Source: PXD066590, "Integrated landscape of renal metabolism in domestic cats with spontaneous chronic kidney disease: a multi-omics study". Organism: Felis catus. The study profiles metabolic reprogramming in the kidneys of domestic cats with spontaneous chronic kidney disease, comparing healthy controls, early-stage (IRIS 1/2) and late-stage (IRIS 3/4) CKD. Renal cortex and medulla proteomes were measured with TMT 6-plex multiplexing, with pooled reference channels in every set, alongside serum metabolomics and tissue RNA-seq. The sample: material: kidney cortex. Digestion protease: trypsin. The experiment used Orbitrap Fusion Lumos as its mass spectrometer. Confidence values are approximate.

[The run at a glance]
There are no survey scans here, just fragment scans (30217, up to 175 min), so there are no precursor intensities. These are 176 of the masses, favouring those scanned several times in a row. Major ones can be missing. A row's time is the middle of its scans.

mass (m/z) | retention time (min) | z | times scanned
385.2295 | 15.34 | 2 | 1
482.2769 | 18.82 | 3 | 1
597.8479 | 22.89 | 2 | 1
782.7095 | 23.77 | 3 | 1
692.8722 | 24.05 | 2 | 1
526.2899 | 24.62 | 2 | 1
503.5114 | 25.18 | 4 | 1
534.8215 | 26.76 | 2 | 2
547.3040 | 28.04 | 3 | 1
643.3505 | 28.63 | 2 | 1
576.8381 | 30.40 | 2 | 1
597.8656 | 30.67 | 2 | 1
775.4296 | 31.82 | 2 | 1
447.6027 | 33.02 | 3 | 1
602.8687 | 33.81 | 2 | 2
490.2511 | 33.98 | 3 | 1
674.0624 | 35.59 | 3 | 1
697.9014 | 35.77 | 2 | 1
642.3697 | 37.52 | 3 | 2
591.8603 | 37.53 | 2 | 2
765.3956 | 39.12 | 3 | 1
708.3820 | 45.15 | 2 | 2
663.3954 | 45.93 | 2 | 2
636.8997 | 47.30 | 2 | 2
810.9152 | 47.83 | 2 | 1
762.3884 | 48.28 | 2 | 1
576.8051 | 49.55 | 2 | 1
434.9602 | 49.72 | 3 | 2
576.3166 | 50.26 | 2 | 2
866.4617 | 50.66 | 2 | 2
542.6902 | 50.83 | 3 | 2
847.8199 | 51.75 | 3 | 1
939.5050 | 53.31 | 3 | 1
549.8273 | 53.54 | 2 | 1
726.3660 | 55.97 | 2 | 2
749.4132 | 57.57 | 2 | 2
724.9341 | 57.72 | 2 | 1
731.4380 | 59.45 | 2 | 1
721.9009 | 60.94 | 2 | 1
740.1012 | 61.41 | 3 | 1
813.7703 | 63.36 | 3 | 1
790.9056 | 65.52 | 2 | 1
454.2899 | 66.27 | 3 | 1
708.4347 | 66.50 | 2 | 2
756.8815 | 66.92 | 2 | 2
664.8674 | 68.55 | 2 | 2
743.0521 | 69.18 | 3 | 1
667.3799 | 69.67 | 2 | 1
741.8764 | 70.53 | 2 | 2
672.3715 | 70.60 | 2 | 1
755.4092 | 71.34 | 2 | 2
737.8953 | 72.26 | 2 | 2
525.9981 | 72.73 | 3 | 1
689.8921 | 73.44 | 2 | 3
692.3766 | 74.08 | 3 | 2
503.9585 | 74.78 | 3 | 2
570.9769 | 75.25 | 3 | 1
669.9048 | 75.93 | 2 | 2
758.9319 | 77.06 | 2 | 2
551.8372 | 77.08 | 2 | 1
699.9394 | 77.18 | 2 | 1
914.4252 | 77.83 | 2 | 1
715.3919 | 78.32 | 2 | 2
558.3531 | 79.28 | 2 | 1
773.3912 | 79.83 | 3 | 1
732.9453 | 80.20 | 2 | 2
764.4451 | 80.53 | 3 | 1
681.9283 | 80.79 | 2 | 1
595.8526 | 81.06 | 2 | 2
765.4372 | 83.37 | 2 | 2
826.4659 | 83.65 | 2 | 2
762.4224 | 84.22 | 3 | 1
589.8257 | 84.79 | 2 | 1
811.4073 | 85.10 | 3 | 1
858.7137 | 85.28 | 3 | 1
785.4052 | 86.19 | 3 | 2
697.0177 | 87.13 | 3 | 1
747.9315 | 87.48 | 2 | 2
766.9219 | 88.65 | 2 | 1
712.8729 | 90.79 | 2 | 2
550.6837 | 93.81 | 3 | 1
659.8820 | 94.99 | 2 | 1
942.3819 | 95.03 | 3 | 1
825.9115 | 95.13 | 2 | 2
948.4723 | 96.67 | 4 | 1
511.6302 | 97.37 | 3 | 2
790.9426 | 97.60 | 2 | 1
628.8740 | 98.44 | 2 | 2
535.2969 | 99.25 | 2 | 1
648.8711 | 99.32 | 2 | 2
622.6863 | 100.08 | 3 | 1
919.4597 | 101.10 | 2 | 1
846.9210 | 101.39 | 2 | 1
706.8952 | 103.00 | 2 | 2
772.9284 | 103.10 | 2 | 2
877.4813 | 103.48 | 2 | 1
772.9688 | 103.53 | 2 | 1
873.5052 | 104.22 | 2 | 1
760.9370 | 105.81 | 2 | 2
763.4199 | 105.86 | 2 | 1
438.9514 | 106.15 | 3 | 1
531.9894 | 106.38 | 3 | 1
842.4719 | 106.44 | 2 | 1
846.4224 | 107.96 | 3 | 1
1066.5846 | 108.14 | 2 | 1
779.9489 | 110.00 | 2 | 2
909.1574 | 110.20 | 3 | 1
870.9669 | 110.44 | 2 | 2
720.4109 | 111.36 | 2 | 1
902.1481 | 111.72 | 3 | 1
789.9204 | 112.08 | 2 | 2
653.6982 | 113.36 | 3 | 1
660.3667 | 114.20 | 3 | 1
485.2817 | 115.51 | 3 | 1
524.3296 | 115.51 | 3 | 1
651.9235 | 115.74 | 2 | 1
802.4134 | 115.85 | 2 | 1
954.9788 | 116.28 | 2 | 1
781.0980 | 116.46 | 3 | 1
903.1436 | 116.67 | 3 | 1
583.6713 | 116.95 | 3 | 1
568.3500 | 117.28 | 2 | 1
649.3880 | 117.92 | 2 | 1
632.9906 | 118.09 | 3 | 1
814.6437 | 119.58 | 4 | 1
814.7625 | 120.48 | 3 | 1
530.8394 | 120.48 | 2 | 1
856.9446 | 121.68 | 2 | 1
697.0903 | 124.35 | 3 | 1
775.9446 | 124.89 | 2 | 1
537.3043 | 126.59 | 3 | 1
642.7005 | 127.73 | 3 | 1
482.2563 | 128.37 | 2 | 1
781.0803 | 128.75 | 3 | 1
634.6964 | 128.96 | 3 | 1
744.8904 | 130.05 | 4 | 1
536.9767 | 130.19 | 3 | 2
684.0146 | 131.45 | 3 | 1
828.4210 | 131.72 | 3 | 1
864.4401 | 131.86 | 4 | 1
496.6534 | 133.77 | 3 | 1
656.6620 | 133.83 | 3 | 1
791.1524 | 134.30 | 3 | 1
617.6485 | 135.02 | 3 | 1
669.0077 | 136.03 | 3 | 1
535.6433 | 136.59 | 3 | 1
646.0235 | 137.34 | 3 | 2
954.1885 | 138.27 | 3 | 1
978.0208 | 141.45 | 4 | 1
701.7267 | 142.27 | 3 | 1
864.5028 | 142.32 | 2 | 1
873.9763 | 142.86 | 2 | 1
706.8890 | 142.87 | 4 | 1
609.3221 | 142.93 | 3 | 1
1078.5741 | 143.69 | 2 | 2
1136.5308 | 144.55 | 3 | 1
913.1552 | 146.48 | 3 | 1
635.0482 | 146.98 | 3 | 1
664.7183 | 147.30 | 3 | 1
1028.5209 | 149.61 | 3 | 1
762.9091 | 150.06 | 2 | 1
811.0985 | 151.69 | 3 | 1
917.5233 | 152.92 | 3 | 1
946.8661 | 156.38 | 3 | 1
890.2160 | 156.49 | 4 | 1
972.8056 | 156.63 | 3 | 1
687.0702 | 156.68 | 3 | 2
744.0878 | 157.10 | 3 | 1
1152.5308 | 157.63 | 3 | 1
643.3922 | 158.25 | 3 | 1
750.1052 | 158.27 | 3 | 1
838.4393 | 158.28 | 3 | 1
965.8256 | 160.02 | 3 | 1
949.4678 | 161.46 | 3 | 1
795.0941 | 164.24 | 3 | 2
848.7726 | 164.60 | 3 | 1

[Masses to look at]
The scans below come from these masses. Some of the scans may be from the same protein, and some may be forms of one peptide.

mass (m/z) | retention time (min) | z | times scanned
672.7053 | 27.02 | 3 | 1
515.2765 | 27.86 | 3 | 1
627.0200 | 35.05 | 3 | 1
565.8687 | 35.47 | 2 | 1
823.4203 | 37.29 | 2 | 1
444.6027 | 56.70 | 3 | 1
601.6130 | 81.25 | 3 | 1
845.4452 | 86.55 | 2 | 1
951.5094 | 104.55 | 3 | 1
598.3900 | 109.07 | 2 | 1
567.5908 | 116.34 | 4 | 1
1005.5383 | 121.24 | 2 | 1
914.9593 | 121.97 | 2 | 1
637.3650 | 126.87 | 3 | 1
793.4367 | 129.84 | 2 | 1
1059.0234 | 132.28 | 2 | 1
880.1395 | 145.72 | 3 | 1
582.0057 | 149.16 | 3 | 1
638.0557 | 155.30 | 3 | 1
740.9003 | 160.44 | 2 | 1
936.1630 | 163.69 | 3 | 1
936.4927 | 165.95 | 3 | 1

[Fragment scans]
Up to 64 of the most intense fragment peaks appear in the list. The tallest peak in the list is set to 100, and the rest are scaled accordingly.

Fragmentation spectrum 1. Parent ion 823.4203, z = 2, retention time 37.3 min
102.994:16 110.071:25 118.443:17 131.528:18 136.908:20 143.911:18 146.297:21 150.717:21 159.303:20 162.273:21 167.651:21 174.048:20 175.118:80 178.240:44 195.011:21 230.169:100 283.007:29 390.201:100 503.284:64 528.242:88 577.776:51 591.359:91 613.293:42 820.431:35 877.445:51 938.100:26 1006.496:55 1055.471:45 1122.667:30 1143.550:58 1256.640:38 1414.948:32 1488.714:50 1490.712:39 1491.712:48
First choice: [TMT6plex]-C[Carbamidomethyl]LHEGGGDVAFVR
Chance of being right: 99%
Source protein: Lactotransferrin (LTF, A0ABI7ZHK1)
Labelled peaks: 175.118 is y1+; 591.359 is y5+; 820.431 is y8+; 877.445 is y9+; 1006.496 is y10+; 1143.550 is y11+; 1256.640 is y12+; 390.201 is b1+; 503.284 is b2+; 1055.471 is b8+; 528.242 is b8++; 577.776 is b9++; 613.293 is b10++; 110.071 is imm H; 230.169 is intact tag

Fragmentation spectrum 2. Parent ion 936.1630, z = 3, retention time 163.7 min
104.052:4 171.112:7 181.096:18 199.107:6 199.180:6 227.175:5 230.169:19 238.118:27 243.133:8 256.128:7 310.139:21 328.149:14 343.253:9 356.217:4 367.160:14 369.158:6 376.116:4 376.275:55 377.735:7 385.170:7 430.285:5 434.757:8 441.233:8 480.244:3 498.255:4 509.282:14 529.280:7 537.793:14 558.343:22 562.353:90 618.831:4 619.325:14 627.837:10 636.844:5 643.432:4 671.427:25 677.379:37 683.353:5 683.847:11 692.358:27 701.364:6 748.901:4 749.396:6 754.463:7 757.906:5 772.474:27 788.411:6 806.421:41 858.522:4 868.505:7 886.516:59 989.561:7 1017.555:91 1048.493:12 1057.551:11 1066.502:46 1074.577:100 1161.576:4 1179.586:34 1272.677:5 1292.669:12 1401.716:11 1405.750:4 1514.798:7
First choice: [TMT6plex]-ISQLTNMGPTELLIEMEDWK[TMT6plex]
Chance of being right: 99%
Source protein: Fibrinogen beta chain (FGB, A0ABI7Z0Z5)
Labelled peaks: 376.275 is y1+; 562.353 is y2+; 677.379 is y3+; 806.421 is y4+; 1066.502 is y6+; 1179.586 is y7+; 1292.669 is y8+; 1405.750 is y9+; 343.253 is b1+; 430.285 is b2+; 558.343 is b3+; 671.427 is b4+; 772.474 is b5+; 886.516 is b6+; 1017.555 is b7+; 1074.577 is b8+; 1272.677 is b10+; 1401.716 is b11+; 1514.798 is b12+; 788.411 is y4-H2O+; 1048.493 is y6-H2O+; 1161.576 is y7-H2O+; 754.463 is b5-H2O+; 868.505 is b6-H2O+; 1057.551 is b8-NH3+; 643.432 is a4+; 858.522 is a6+; 989.561 is a7+; 171.112 is internal PT-CO; 181.096 is internal PT-H2O; 199.107 is internal PT; 199.180 is internal LL-CO; 227.175 is internal LL; 238.118 is internal GPT-H2O; 243.133 is internal EL; 256.128 is internal GPT; 310.139 is internal PTE-H2O; 328.149 is internal PTE; 356.217 is internal ELL; 376.116 is internal MED; 385.170 is internal GPTE; 441.233 is internal PTEL; 104.052 is imm M; 230.169 is intact tag

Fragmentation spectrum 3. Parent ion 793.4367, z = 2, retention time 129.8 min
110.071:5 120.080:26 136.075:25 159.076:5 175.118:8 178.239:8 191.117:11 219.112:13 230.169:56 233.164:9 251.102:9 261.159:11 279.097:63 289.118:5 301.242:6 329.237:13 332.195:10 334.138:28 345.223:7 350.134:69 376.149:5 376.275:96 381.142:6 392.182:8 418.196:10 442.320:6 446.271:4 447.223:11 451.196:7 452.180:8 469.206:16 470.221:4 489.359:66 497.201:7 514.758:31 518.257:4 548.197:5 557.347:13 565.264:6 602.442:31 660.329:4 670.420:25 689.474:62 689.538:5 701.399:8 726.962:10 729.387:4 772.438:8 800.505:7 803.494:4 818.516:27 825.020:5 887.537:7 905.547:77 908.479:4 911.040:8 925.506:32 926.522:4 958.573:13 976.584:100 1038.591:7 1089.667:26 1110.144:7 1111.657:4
First choice: YDAFLASESLIK[TMT6plex]
Chance of being right: 99%
Source protein: Ribosomal protein (RPL10A, A0ABI8AAZ4)
Labelled peaks: 376.275 is y1+; 489.359 is y2+; 602.442 is y3+; 689.474 is y4+; 818.516 is y5+; 905.547 is y6+; 976.584 is y7+; 1089.667 is y8+; 279.097 is b2+; 350.134 is b3+; 497.201 is b4+; 800.505 is y5-H2O+; 887.537 is y6-H2O+; 958.573 is y7-H2O+; 251.102 is a2+; 469.206 is a4+; 159.076 is internal AS; 191.117 is internal AF-CO; 219.112 is internal AF; 233.164 is internal FL-CO; 261.159 is internal FL; 332.195 is internal AFL; 334.138 is internal DAF; 447.223 is internal DAFL; 120.080 is imm F; 136.075 is imm Y; 230.169 is intact tag

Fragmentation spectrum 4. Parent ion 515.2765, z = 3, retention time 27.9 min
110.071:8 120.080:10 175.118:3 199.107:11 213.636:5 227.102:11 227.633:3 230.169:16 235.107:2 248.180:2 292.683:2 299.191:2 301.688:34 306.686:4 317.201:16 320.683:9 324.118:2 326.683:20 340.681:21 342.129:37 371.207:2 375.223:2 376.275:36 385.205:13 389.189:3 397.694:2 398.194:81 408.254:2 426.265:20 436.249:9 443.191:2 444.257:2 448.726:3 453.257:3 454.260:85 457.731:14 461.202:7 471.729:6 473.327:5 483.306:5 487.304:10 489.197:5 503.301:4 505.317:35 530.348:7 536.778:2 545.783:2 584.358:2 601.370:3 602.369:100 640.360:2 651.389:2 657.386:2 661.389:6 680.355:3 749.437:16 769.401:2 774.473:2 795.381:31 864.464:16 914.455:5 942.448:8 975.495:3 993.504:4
First choice: [TMT6plex]-SHPEDFPEK[TMT6plex]
Chance of being right: 99%
Source protein: NADH dehydrogenase [ubiquinone] 1 subunit C2 (A0ABI7WQY8)
Labelled peaks: 376.275 is y1+; 505.317 is y2+; 602.369 is y3+; 301.688 is y3++; 749.437 is y4+; 375.223 is y4++; 864.464 is y5+; 993.504 is y6+; 545.783 is y7++; 317.201 is b1+; 454.260 is b2+; 227.633 is b2++; 680.355 is b4+; 340.681 is b4++; 795.381 is b5+; 398.194 is b5++; 942.448 is b6+; 471.729 is b6++; 487.304 is y2-H2O+; 584.358 is y3-H2O+; 292.683 is y3-H2O++; 975.495 is y6-H2O+; 536.778 is y7-H2O++; 436.249 is b2-H2O+; 389.189 is b5-H2O++; 426.265 is a2+; 914.455 is a6+; 199.107 is internal PE-CO; 227.102 is internal PE; 324.118 is internal PED-H2O; 342.129 is internal PED; 489.197 is internal PEDF; 110.071 is imm H; 120.080 is imm F; 230.169 is intact tag

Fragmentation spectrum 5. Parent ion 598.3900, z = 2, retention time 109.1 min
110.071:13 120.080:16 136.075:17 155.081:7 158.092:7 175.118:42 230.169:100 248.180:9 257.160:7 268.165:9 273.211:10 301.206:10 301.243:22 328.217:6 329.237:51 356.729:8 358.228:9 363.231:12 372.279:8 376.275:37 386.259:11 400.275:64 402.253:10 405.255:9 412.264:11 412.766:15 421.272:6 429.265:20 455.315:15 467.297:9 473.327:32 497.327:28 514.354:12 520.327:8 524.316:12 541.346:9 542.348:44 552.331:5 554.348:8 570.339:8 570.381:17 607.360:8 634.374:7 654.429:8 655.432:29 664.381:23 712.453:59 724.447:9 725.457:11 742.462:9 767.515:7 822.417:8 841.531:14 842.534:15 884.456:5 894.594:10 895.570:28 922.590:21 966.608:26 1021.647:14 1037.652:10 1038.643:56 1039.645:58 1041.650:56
First choice: [TMT6plex]-AGAILGPLVR
Chance of being right: 99%
Source protein: Major facilitator superfamily (MFS) profile domain-containing protein (SLC22A12, A0ABI7ZDX3)
Labelled peaks: 175.118 is y1+; 541.346 is y5+; 654.429 is y6+; 767.515 is y7+; 895.570 is y9+; 301.206 is b1+; 358.228 is b2+; 429.265 is b3+; 542.348 is b4+; 655.432 is b5+; 712.453 is b6+; 922.590 is b8+; 158.092 is y1-NH3+; 257.160 is y2-NH3+; 467.297 is y4-NH3+; 524.316 is y5-NH3+; 273.211 is a1+; 514.354 is a4+; 894.594 is a8+; 268.165 is internal LGP; 230.169 is intact tag

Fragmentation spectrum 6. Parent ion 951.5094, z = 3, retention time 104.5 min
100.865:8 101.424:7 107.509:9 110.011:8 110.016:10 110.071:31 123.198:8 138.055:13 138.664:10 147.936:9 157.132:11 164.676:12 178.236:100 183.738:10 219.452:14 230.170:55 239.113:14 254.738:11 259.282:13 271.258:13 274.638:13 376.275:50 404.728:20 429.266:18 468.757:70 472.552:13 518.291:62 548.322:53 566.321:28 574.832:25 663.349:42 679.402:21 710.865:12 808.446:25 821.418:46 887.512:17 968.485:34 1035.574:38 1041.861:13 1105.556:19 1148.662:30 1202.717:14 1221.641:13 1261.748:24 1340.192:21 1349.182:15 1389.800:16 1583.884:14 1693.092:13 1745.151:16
First choice: [TMT6plex]-AQHLEQVLLQQQTHFGTN[Deamidated]GDK[TMT6plex] picked at isotope +1
Chance of being right: 90%
Source protein: Lactotransferrin (LTF, A0ABI7ZHK1)
Labelled peaks: 376.275 is y1+; 548.322 is y3+; 663.349 is y4+; 821.418 is y6+; 968.485 is y7+; 429.266 is b2+; 566.321 is b3+; 679.402 is b4+; 808.446 is b5+; 404.728 is b5++; 468.757 is b6++; 1035.574 is b7+; 518.291 is b7++; 1148.662 is b8+; 574.832 is b8++; 1261.748 is b9+; 1389.800 is b10+; 239.113 is internal TH; 110.071 is imm H; 230.170 is intact tag

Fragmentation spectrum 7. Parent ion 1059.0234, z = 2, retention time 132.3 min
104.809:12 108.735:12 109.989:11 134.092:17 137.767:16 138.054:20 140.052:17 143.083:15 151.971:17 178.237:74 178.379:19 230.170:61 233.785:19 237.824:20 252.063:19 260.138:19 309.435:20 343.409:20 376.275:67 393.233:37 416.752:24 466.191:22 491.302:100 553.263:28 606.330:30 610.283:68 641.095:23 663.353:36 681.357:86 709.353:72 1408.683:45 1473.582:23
First choice: [TMT6plex]-YC[Carbamidomethyl]GVPGEYWLGN[Deamidated]DK[TMT6plex]
Chance of being right: 99%
Source protein: Fibrinogen beta chain (FGB, A0ABI7Z0Z5)
Labelled peaks: 376.275 is y1+; 491.302 is y2+; 606.330 is y3+; 663.353 is y4+; 1408.683 is y10+; 393.233 is b1+; 553.263 is b2+; 610.283 is b3+; 709.353 is b4+; 681.357 is a4+; 230.170 is intact tag

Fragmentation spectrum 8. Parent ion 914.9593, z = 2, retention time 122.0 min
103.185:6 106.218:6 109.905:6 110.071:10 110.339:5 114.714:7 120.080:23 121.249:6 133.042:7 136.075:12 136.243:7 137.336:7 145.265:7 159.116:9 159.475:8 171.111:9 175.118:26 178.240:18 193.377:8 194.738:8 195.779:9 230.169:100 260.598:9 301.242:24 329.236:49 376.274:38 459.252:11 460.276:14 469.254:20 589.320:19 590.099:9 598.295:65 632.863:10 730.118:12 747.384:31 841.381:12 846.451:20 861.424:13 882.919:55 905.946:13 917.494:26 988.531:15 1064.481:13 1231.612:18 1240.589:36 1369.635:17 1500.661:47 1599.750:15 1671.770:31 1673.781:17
First choice: [TMT6plex]-VMEGTVAAQDEFFR
Chance of being right: 99%
Source protein: Tyrosine-protein kinase (CSK, A0ABI8A1D8)
Labelled peaks: 175.118 is y1+; 469.254 is y3+; 598.295 is y4+; 841.381 is y6+; 1240.589 is y11+; 1369.635 is y12+; 1500.661 is y13+; 329.236 is b1+; 460.276 is b2+; 589.320 is b3+; 747.384 is b5+; 846.451 is b6+; 917.494 is b7+; 988.531 is b8+; 1231.612 is b10+; 301.242 is a1+; 905.946 is precursor-H2O++; 171.111 is internal VA; 120.080 is imm F; 230.169 is intact tag

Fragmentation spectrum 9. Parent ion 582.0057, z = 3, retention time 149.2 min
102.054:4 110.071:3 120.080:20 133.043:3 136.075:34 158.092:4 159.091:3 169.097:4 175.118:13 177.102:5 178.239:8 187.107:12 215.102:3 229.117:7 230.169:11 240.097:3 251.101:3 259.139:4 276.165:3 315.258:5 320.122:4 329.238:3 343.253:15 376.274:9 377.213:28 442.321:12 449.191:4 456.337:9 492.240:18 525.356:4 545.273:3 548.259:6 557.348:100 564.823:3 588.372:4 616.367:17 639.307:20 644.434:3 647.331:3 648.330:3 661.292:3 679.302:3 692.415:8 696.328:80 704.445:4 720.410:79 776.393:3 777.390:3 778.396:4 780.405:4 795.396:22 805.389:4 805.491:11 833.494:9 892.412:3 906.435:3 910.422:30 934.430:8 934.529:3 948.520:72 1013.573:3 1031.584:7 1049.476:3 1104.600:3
First choice: [TMT6plex]-LLC[Carbamidomethyl]PPETGLFLVR
Chance of being right: 99%
Source protein: Tyrosine-protein kinase (CSK, A0ABI8A1D8)
Labelled peaks: 175.118 is y1+; 704.445 is y6+; 805.491 is y7+; 934.529 is y8+; 1031.584 is y9+; 564.823 is y10++; 343.253 is b1+; 456.337 is b2+; 616.367 is b3+; 158.092 is y1-NH3+; 1013.573 is y9-H2O+; 315.258 is a1+; 588.372 is a3+; 102.054 is imm E; 120.080 is imm F; 133.043 is imm C(cam); 230.169 is intact tag
Further peaks fit a co-eluting peptide: [TMT6plex]-LVDYLDVGFDTTR/3 at m/z 581.64, with 276.165 is y2+; 377.213 is y3+; 442.321 is b2+; 492.240 is y4+; 557.348 is b3+; 639.307 is y5+; 696.328 is y6+; 720.410 is b4+; 795.396 is y7+; 833.494 is b5+; 910.422 is y8+; 948.520 is b6+

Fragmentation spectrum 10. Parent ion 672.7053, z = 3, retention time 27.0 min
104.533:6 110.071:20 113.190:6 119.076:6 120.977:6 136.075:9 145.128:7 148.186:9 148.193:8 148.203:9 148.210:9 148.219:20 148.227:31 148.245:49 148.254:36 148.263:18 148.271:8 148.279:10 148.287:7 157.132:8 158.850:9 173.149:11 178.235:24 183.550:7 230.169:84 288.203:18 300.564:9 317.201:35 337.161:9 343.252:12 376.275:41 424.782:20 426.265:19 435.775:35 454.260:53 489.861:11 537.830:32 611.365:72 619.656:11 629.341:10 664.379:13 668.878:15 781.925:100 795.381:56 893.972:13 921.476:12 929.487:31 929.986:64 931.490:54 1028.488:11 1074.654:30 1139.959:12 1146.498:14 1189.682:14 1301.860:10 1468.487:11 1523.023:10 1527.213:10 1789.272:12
Against scan 4, this peptide measures about 472.29 Da heavier. Recurring here: scan 4's b1+, b2+, b5+ and y1+. Moved by the same mass, divided by the ion's charge: that scan's y3+ to 1074.654 (y5+ here), y3++ to 537.830 (y5++ here), y4++ to 611.365 (y6++ here), y7++ to 781.925 (y9++ here).
First choice: [TMT6plex]-SHPEDFPEK[TMT6plex]DK[TMT6plex]
Chance of being right: 99%
Source protein: NADH dehydrogenase [ubiquinone] 1 subunit C2 (A0ABI7WQY8)
Labelled peaks: 376.275 is y1+; 424.782 is y3++; 1074.654 is y5+; 537.830 is y5++; 611.365 is y6++; 668.878 is y7++; 781.925 is y9++; 317.201 is b1+; 454.260 is b2+; 795.381 is b5+; 426.265 is a2+; 110.071 is imm H; 230.169 is intact tag

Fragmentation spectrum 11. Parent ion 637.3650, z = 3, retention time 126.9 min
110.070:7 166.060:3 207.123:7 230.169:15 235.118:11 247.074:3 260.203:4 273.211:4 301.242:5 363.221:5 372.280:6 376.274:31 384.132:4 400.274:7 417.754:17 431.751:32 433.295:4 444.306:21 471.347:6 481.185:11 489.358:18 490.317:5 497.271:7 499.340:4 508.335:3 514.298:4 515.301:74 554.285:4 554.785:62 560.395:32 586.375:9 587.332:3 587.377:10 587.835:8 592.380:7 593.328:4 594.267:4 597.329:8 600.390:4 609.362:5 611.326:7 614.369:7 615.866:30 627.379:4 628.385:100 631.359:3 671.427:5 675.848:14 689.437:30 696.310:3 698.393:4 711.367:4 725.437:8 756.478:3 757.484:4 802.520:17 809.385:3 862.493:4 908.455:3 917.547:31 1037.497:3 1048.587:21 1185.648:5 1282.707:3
First choice: [TMT6plex]-AVDIPHMDIEALK[TMT6plex]
Chance of being right: 99%
Source protein: Ribosomal protein (RPL10A, A0ABI8AAZ4)
Labelled peaks: 376.274 is y1+; 489.358 is y2+; 560.395 is y3+; 689.437 is y4+; 802.520 is y5+; 917.547 is y6+; 1048.587 is y7+; 1185.648 is y8+; 593.328 is y8++; 1282.707 is y9+; 698.393 is y10++; 400.274 is b2+; 515.301 is b3+; 628.385 is b4+; 725.437 is b5+; 862.493 is b6+; 431.751 is b6++; 497.271 is b7++; 554.785 is b8++; 611.326 is b9++; 675.848 is b10++; 711.367 is b11++; 471.347 is y2-H2O+; 671.427 is y4-H2O+; 273.211 is a1+; 372.280 is a2+; 600.390 is a4+; 631.359 is precursor-H2O+++; 207.123 is internal PH-CO; 235.118 is internal PH; 247.074 is internal MD; 384.132 is internal HMD; 481.185 is internal PHMD; 594.267 is internal PHMDI; 110.070 is imm H; 230.169 is intact tag

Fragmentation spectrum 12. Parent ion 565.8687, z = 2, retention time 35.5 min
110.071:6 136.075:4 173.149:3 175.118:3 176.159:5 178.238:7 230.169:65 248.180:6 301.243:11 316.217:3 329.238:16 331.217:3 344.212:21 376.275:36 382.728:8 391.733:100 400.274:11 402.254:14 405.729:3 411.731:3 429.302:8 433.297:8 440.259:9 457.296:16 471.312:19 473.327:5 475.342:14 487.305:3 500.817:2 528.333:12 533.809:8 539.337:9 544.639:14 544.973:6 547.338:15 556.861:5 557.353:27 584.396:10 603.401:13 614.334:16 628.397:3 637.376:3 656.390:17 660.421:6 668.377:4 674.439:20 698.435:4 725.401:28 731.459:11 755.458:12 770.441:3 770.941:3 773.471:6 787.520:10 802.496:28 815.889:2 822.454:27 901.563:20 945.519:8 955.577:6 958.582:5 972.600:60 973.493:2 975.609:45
First choice: [TMT6plex]-VAAINGK[TMT6plex]
Chance of being right: 98%
Source protein: Major facilitator superfamily (MFS) profile domain-containing protein (SLC22A12, A0ABI7ZDX3)
Labelled peaks: 376.275 is y1+; 433.297 is y2+; 547.338 is y3+; 660.421 is y4+; 731.459 is y5+; 802.496 is y6+; 329.238 is b1+; 400.274 is b2+; 471.312 is b3+; 584.396 is b4+; 698.435 is b5+; 755.458 is b6+; 301.243 is a1+; 556.861 is precursor-H2O++; 557.353 is precursor-NH3++; 230.169 is intact tag

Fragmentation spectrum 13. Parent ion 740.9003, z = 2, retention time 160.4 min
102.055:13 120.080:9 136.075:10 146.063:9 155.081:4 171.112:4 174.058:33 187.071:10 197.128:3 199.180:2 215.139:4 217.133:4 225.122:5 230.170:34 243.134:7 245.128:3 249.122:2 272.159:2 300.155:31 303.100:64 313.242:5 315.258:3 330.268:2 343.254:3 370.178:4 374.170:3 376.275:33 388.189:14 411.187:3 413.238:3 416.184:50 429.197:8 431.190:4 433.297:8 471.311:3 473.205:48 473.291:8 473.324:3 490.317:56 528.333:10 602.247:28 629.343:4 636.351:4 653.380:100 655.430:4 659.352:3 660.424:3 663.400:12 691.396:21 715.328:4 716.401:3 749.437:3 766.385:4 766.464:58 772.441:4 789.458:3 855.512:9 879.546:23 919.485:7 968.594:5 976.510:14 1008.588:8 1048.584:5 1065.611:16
First choice: [Acetyl]-MELGELLYNK[TMT6plex]
Chance of being right: 99%
Source protein: Serine/threonine-protein kinase PLK1 (PLK1, A0ABI7ZM96)
Labelled peaks: 376.275 is y1+; 490.317 is y2+; 653.380 is y3+; 766.464 is y4+; 879.546 is y5+; 1008.588 is y6+; 1065.611 is y7+; 174.058 is b1+; 303.100 is b2+; 416.184 is b3+; 473.205 is b4+; 602.247 is b5+; 715.328 is b6+; 473.291 is y2-NH3+; 636.351 is y3-NH3+; 749.437 is y4-NH3+; 1048.584 is y7-NH3+; 146.063 is a1+; 388.189 is a3+; 171.112 is internal LG; 187.071 is internal GE; 215.139 is internal EL-CO; 225.122 is internal EL-H2O; 243.134 is internal EL; 300.155 is internal ELG; 413.238 is internal LGEL; 429.197 is internal ELGE; 102.055 is imm E; 136.075 is imm Y; 230.170 is intact tag

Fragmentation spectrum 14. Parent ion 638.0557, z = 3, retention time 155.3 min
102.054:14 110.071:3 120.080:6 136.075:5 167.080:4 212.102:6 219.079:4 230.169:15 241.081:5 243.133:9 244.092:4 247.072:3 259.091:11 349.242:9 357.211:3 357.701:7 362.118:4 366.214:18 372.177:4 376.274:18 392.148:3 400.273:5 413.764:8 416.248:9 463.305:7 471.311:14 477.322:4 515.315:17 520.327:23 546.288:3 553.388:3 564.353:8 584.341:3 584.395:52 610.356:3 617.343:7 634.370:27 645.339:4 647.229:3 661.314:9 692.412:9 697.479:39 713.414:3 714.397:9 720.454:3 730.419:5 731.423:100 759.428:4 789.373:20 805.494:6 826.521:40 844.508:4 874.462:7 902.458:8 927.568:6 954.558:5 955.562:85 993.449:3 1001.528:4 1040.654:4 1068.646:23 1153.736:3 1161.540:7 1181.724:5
First choice: [TMT6plex]-GIALLEELLPNGSK[TMT6plex]
Chance of being right: 99%
Source protein: Fission, mitochondrial 1 (FIS1, A0ABI7W8W4)
Labelled peaks: 376.274 is y1+; 463.305 is y2+; 520.327 is y3+; 634.370 is y4+; 731.423 is y5+; 366.214 is y5++; 844.508 is y6+; 400.273 is b2+; 471.311 is b3+; 584.395 is b4+; 697.479 is b5+; 826.521 is b6+; 955.562 is b7+; 1068.646 is b8+; 1181.724 is b9+; 617.343 is y4-NH3+; 713.414 is y5-H2O+; 714.397 is y5-NH3+; 357.211 is y5-H2O++; 357.701 is y5-NH3++; 927.568 is a7+; 1040.654 is a8+; 1153.736 is a9+; 212.102 is internal PN; 241.081 is internal EE-H2O; 243.133 is internal LE; 259.091 is internal EE; 372.177 is internal LEE; 102.054 is imm E; 230.169 is intact tag
Further peaks fit a co-eluting peptide: [TMT6plex]-NMADQIVQEIC[Carbamidomethyl]SQIQSTK[TMT6plex]/4 at m/z 638.59, with 477.322 is y2+; 546.288 is b3+; 564.353 is y3+; 661.314 is b4+; 692.412 is y4+; 789.373 is b5+; 805.494 is y5+; 902.458 is b6+; 1001.528 is b7+

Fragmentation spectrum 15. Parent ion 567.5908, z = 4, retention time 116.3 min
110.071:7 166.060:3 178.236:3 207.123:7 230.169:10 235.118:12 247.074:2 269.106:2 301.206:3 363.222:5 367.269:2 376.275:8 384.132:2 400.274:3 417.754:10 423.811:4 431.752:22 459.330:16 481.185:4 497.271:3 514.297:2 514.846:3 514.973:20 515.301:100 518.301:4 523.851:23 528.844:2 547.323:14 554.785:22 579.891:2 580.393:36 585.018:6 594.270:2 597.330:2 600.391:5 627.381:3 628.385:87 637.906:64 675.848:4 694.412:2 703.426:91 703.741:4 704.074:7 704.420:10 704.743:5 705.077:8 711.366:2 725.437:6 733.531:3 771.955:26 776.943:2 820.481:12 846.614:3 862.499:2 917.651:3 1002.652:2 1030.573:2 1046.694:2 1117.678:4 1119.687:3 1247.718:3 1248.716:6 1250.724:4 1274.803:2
Compared with scan 11, this peptide measures about 357.26 Da heavier. Shared peaks include scan 11's b5+, b6+, b6++, b7++, b8++, b10++, b11++ and y1+. Moved by the same mass, divided by the ion's charge: that scan's y2+ to 846.614 (y3+ here), y3+ to 917.651 (y4+ here), y4+ to 1046.694 (y5+ here), y6+ to 1274.803 (y7+ here), y8++ to 771.955 (y9++ here).
First choice: [TMT6plex]-AVDIPHMDIEALK[TMT6plex]K[TMT6plex]
Chance of being right: 99%
Source protein: Ribosomal protein (RPL10A, A0ABI8AAZ4)
Labelled peaks: 376.275 is y1+; 733.531 is y2+; 367.269 is y2++; 846.614 is y3+; 423.811 is y3++; 917.651 is y4+; 459.330 is y4++; 1046.694 is y5+; 523.851 is y5++; 580.393 is y6++; 1274.803 is y7+; 637.906 is y7++; 703.426 is y8++; 771.955 is y9++; 514.973 is y9+++; 820.481 is y10++; 547.323 is y10+++; 585.018 is y11+++; 301.206 is b1+; 400.274 is b2+; 515.301 is b3+; 628.385 is b4+; 725.437 is b5+; 862.499 is b6+; 431.752 is b6++; 497.271 is b7++; 554.785 is b8++; 675.848 is b10++; 711.366 is b11++; 514.846 is y5-H2O++; 600.391 is a4+; 207.123 is internal PH-CO; 235.118 is internal PH; 247.074 is internal MD; 269.106 is internal HM; 384.132 is internal HMD; 481.185 is internal PHMD; 594.270 is internal PHMDI; 110.071 is imm H; 230.169 is intact tag

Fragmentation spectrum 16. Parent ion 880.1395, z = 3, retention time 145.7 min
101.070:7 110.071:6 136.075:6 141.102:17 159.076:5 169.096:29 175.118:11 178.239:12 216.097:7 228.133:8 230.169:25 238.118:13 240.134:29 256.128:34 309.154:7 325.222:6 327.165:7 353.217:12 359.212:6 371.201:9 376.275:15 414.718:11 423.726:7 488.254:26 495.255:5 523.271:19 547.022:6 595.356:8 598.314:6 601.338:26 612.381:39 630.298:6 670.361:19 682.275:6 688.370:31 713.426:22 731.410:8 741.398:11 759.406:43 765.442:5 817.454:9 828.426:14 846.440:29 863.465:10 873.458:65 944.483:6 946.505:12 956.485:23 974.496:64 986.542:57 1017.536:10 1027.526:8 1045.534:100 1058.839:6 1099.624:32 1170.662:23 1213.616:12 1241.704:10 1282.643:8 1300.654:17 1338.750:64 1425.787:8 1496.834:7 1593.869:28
First choice: [TMT6plex]-EELSASQAPASPAALLC[Carbamidomethyl]TPGLGLR
Chance of being right: 99%
Source protein: Major facilitator superfamily (MFS) profile domain-containing protein (SLC22A12, A0ABI7ZDX3)
Labelled peaks: 175.118 is y1+; 612.381 is y6+; 713.426 is y7+; 873.458 is y8+; 986.542 is y9+; 1099.624 is y10+; 1170.662 is y11+; 1241.704 is y12+; 1338.750 is y13+; 1425.787 is y14+; 1593.869 is y16+; 359.212 is b1+; 488.254 is b2+; 601.338 is b3+; 688.370 is b4+; 759.406 is b5+; 846.440 is b6+; 974.496 is b7+; 1045.534 is b8+; 1213.616 is b10+; 1300.654 is b11+; 595.356 is y6-NH3+; 670.361 is b4-H2O+; 741.398 is b5-H2O+; 828.426 is b6-H2O+; 956.485 is b7-H2O+; 1027.526 is b8-H2O+; 1282.643 is b11-H2O+; 731.410 is a5+; 946.505 is a7+; 1017.536 is a8+; 141.102 is internal AP-CO; 159.076 is internal SA; 169.096 is internal AP; 216.097 is internal SQ; 228.133 is internal GLG; 238.118 is internal PAS-H2O; 240.134 is internal APA; 256.128 is internal PAS; 327.165 is internal APAS; 353.217 is internal PAAL; 495.255 is internal PASPAA; 101.070 is imm Q; 230.169 is intact tag

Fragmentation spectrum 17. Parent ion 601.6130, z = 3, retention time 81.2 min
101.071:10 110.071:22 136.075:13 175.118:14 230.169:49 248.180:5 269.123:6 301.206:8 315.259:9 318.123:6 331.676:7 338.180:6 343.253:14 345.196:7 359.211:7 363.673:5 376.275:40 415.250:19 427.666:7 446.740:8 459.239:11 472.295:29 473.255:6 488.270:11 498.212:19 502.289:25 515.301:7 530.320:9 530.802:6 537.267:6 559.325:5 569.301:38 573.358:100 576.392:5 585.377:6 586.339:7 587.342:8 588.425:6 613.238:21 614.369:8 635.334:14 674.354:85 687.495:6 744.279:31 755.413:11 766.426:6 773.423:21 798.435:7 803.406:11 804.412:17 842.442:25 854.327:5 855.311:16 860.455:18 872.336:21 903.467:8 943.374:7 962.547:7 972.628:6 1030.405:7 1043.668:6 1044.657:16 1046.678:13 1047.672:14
First choice: [TMT6plex]-LESDVSAQMDYC[Carbamidomethyl]R
Chance of being right: 99%
Source protein: Fibrinogen beta chain (FGB, A0ABI7Z0Z5)
Labelled peaks: 175.118 is y1+; 498.212 is y3+; 613.238 is y4+; 744.279 is y5+; 872.336 is y6+; 943.374 is y7+; 1030.405 is y8+; 343.253 is b1+; 472.295 is b2+; 559.325 is b3+; 674.354 is b4+; 773.423 is b5+; 860.455 is b6+; 318.123 is y2-NH3+; 854.327 is y6-H2O+; 855.311 is y6-NH3+; 427.666 is y6-H2O++; 755.413 is b5-H2O+; 842.442 is b6-H2O+; 315.259 is a1+; 101.071 is imm Q; 136.075 is imm Y; 230.169 is intact tag

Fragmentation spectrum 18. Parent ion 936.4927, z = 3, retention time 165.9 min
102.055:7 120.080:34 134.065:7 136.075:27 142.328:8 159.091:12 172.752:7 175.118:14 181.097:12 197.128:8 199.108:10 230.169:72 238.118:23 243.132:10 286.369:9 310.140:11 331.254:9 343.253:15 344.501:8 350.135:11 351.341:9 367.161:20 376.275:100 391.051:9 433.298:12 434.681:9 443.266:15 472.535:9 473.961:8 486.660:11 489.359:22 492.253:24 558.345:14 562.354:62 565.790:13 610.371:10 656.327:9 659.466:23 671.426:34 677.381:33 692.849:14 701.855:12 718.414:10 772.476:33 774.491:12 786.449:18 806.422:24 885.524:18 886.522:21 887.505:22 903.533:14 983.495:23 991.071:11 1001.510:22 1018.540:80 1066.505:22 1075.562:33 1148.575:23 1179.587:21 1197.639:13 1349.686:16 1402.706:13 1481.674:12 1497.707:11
Against scan 2, this peptide measures about 0.99 Da heavier. The peaks in common include that scan's b4+, b5+, y1+, y2+, y3+, y4+, y6+ and y7+. Moved by the same mass: scan 2's b6+ to 887.505, b7+ to 1018.540, b8+ to 1075.562, b11+ to 1402.706.
First choice: [TMT6plex]-ISQLTN[Deamidated]MGPTELLIEMEDWK[TMT6plex]
Chance of being right: 98%
Source protein: Fibrinogen beta chain (FGB, A0ABI7Z0Z5)
Labelled peaks: 376.275 is y1+; 562.354 is y2+; 677.381 is y3+; 806.422 is y4+; 1066.505 is y6+; 1179.587 is y7+; 343.253 is b1+; 558.345 is b3+; 671.426 is b4+; 772.476 is b5+; 887.505 is b6+; 1018.540 is b7+; 1075.562 is b8+; 1402.706 is b11+; 1001.510 is b7-NH3+; 181.097 is internal PT-H2O; 199.108 is internal PT; 243.132 is internal EL; 102.055 is imm E; 159.091 is imm W; 230.169 is intact tag

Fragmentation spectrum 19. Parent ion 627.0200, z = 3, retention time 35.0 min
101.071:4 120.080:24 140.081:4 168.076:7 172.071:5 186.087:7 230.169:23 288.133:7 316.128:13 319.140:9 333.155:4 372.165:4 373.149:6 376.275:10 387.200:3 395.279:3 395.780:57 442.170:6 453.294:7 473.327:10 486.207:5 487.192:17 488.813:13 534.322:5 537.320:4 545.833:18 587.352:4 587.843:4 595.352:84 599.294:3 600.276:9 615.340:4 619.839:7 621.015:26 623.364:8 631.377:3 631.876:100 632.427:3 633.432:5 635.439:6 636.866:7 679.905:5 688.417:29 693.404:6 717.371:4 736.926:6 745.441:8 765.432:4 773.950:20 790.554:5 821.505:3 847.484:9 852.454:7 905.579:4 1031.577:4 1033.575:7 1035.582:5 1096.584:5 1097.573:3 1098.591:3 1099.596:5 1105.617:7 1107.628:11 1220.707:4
First choice: QGFGNIATNADGK[TMT6plex]K[TMT6plex]
Chance of being right: 99%
Source protein: Fibrinogen beta chain (FGB, A0ABI7Z0Z5)
Labelled peaks: 376.275 is y1+; 790.554 is y3+; 395.780 is y3++; 905.579 is y4+; 453.294 is y4++; 488.813 is y5++; 545.833 is y6++; 631.876 is y8++; 688.417 is y9++; 745.441 is y10++; 773.950 is y11++; 847.484 is y12++; 186.087 is b2+; 333.155 is b3+; 537.320 is y6-NH3++; 587.352 is y7-H2O++; 587.843 is y7-NH3++; 623.364 is y8-NH3++; 679.905 is y9-NH3++; 736.926 is y10-NH3++; 765.432 is y11-NH3++; 168.076 is b2-H2O+; 316.128 is b3-NH3+; 372.165 is b4-H2O+; 373.149 is b4-NH3+; 486.207 is b5-H2O+; 487.192 is b5-NH3+; 599.294 is b6-H2O+; 600.276 is b6-NH3+; 101.071 is a1+; 621.015 is precursor-H2O+++; 172.071 is internal GN; 319.140 is internal FGN; 120.080 is imm F; 230.169 is intact tag

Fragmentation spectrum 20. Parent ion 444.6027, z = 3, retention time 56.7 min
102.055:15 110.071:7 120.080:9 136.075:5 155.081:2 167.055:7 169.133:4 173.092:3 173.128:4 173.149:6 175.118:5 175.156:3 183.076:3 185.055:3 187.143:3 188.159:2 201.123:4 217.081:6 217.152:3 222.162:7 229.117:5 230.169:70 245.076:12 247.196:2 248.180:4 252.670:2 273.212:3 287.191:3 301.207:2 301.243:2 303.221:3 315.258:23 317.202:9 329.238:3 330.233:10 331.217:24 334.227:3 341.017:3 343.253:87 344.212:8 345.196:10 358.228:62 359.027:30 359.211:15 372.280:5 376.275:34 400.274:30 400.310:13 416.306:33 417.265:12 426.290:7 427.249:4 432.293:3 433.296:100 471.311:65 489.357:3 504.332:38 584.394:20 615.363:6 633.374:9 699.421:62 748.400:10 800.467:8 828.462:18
First choice: [TMT6plex]-QVIEEAGK[TMT6plex]
Chance of being right: 85%
Not ruled out: another sequence or form [15%]
Source protein: Diacylglycerol kinase (DGKH, A0ABI7Y3F1)
Labelled peaks: 376.275 is y1+; 433.296 is y2+; 217.152 is y2++; 504.332 is y3+; 252.670 is y3++; 633.374 is y4+; 358.228 is b1+; 699.421 is b4+; 828.462 is b5+; 615.363 is y4-H2O+; 330.233 is a1+; 800.467 is a5+; 102.055 is imm E; 230.169 is intact tag

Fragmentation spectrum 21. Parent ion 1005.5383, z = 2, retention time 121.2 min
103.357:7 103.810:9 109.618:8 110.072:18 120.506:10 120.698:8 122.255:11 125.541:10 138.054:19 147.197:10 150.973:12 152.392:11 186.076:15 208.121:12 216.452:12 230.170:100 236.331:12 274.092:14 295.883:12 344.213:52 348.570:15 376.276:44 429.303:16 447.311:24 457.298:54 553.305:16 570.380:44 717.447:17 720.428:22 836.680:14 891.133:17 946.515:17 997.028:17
First choice: [TMT6plex]-NLLFNDNTEC[Carbamidomethyl]LAK[TMT6plex]
Chance of being right: 99%
Source protein: Lactotransferrin (LTF, A0ABI7ZHK1)
Labelled peaks: 376.276 is y1+; 447.311 is y2+; 720.428 is y4+; 344.213 is b1+; 457.298 is b2+; 570.380 is b3+; 717.447 is b4+; 946.515 is b6+; 429.303 is a2+; 997.028 is precursor-NH3++; 230.170 is intact tag

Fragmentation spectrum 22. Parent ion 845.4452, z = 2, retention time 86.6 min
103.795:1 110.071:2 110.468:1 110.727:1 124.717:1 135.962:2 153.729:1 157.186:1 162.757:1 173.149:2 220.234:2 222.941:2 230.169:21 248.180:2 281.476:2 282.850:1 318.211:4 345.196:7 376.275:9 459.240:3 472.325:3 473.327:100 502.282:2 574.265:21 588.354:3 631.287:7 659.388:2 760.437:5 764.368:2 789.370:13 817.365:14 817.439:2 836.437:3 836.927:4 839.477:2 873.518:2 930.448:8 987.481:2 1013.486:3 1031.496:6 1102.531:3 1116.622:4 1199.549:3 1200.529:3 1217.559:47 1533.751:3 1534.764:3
First choice: [TMT6plex]-DNDGWITADPK[TMT6plex]
Chance of being right: 99%
Source protein: Fibrinogen beta chain (FGB, A0ABI7Z0Z5)
Labelled peaks: 376.275 is y1+; 473.327 is y2+; 588.354 is y3+; 659.388 is y4+; 760.437 is y5+; 873.518 is y6+; 1116.622 is y8+; 345.196 is b1+; 459.240 is b2+; 574.265 is b3+; 631.287 is b4+; 817.365 is b5+; 930.448 is b6+; 1031.496 is b7+; 1102.531 is b8+; 1217.559 is b9+; 1013.486 is b7-H2O+; 1199.549 is b9-H2O+; 1200.529 is b9-NH3+; 789.370 is a5+; 836.437 is precursor-H2O++; 836.927 is precursor-NH3++; 230.169 is intact tag

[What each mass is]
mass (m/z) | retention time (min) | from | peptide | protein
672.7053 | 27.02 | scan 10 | [TMT6plex]-SHPEDFPEK[TMT6plex]DK[TMT6plex] | NADH dehydrogenase [ubiquinone] 1 subunit C2 (A0ABI7WQY8)
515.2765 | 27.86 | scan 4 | [TMT6plex]-SHPEDFPEK[TMT6plex] | NADH dehydrogenase [ubiquinone] 1 subunit C2 (A0ABI7WQY8)
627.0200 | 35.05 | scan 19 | QGFGNIATNADGK[TMT6plex]K[TMT6plex] | FGB
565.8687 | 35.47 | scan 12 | [TMT6plex]-VAAINGK[TMT6plex] | SLC22A12
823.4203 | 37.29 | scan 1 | [TMT6plex]-C[Carbamidomethyl]LHEGGGDVAFVR | LTF
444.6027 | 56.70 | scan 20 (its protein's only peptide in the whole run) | [TMT6plex]-QVIEEAGK[TMT6plex] | DGKH (rests on one peptide)
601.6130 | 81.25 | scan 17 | [TMT6plex]-LESDVSAQMDYC[Carbamidomethyl]R | FGB
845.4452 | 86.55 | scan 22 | [TMT6plex]-DNDGWITADPK[TMT6plex] | FGB
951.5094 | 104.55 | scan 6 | [TMT6plex]-AQHLEQVLLQQQTHFGTN[Deamidated]GDK[TMT6plex] picked at isotope +1 | LTF
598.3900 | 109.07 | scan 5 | [TMT6plex]-AGAILGPLVR | SLC22A12
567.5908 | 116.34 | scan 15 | [TMT6plex]-AVDIPHMDIEALK[TMT6plex]K[TMT6plex] | RPL10A
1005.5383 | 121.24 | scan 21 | [TMT6plex]-NLLFNDNTEC[Carbamidomethyl]LAK[TMT6plex] | LTF
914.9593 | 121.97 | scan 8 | [TMT6plex]-VMEGTVAAQDEFFR | CSK
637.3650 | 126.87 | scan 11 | [TMT6plex]-AVDIPHMDIEALK[TMT6plex] | RPL10A
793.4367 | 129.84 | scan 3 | YDAFLASESLIK[TMT6plex] | RPL10A
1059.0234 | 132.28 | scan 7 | [TMT6plex]-YC[Carbamidomethyl]GVPGEYWLGN[Deamidated]DK[TMT6plex] | FGB
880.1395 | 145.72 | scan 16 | [TMT6plex]-EELSASQAPASPAALLC[Carbamidomethyl]TPGLGLR | SLC22A12
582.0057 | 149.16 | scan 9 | [TMT6plex]-LLC[Carbamidomethyl]PPETGLFLVR | CSK
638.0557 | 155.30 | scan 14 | [TMT6plex]-GIALLEELLPNGSK[TMT6plex] | FIS1
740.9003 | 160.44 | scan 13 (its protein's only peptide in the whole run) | [Acetyl]-MELGELLYNK[TMT6plex] | PLK1 (rests on one peptide)
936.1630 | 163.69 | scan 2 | [TMT6plex]-ISQLTNMGPTELLIEMEDWK[TMT6plex] | FGB
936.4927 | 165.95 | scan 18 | [TMT6plex]-ISQLTN[Deamidated]MGPTELLIEMEDWK[TMT6plex] | FGB

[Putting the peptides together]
- Scans 1, 6 and 21: 3 peptides of Lactotransferrin (LTF, A0ABI7ZHK1). These scans cover residues 217-229, 623-643 and 657-669 of its 723 residues.
- Scans 2, 7, 17, 18, 19 and 22: 5 peptides of Fibrinogen beta chain (FGB, A0ABI7Z0Z5). These scans cover residues 252-264, 341-388 and 451-461 of its 531 residues.
- Scans 3, 11 and 15: 3 peptides of Ribosomal protein (RPL10A, A0ABI8AAZ4). These scans cover residues 52-65 and 80-91 of its 190 residues.
- Scans 4 and 10: 2 peptides of NADH dehydrogenase [ubiquinone] 1 subunit C2 (A0ABI7WQY8). These scans cover residues 85-95 of its 112 residues.
- Scans 5, 12 and 16: 3 peptides of Major facilitator superfamily (MFS) profile domain-containing protein (SLC22A12, A0ABI7ZDX3). These scans cover residues 302-308, 326-349 and 478-487 of its 553 residues.
- Scans 8 and 9: 2 peptides of Tyrosine-protein kinase (CSK, A0ABI8A1D8). These scans cover residues 95-107 and 172-185 of its 450 residues.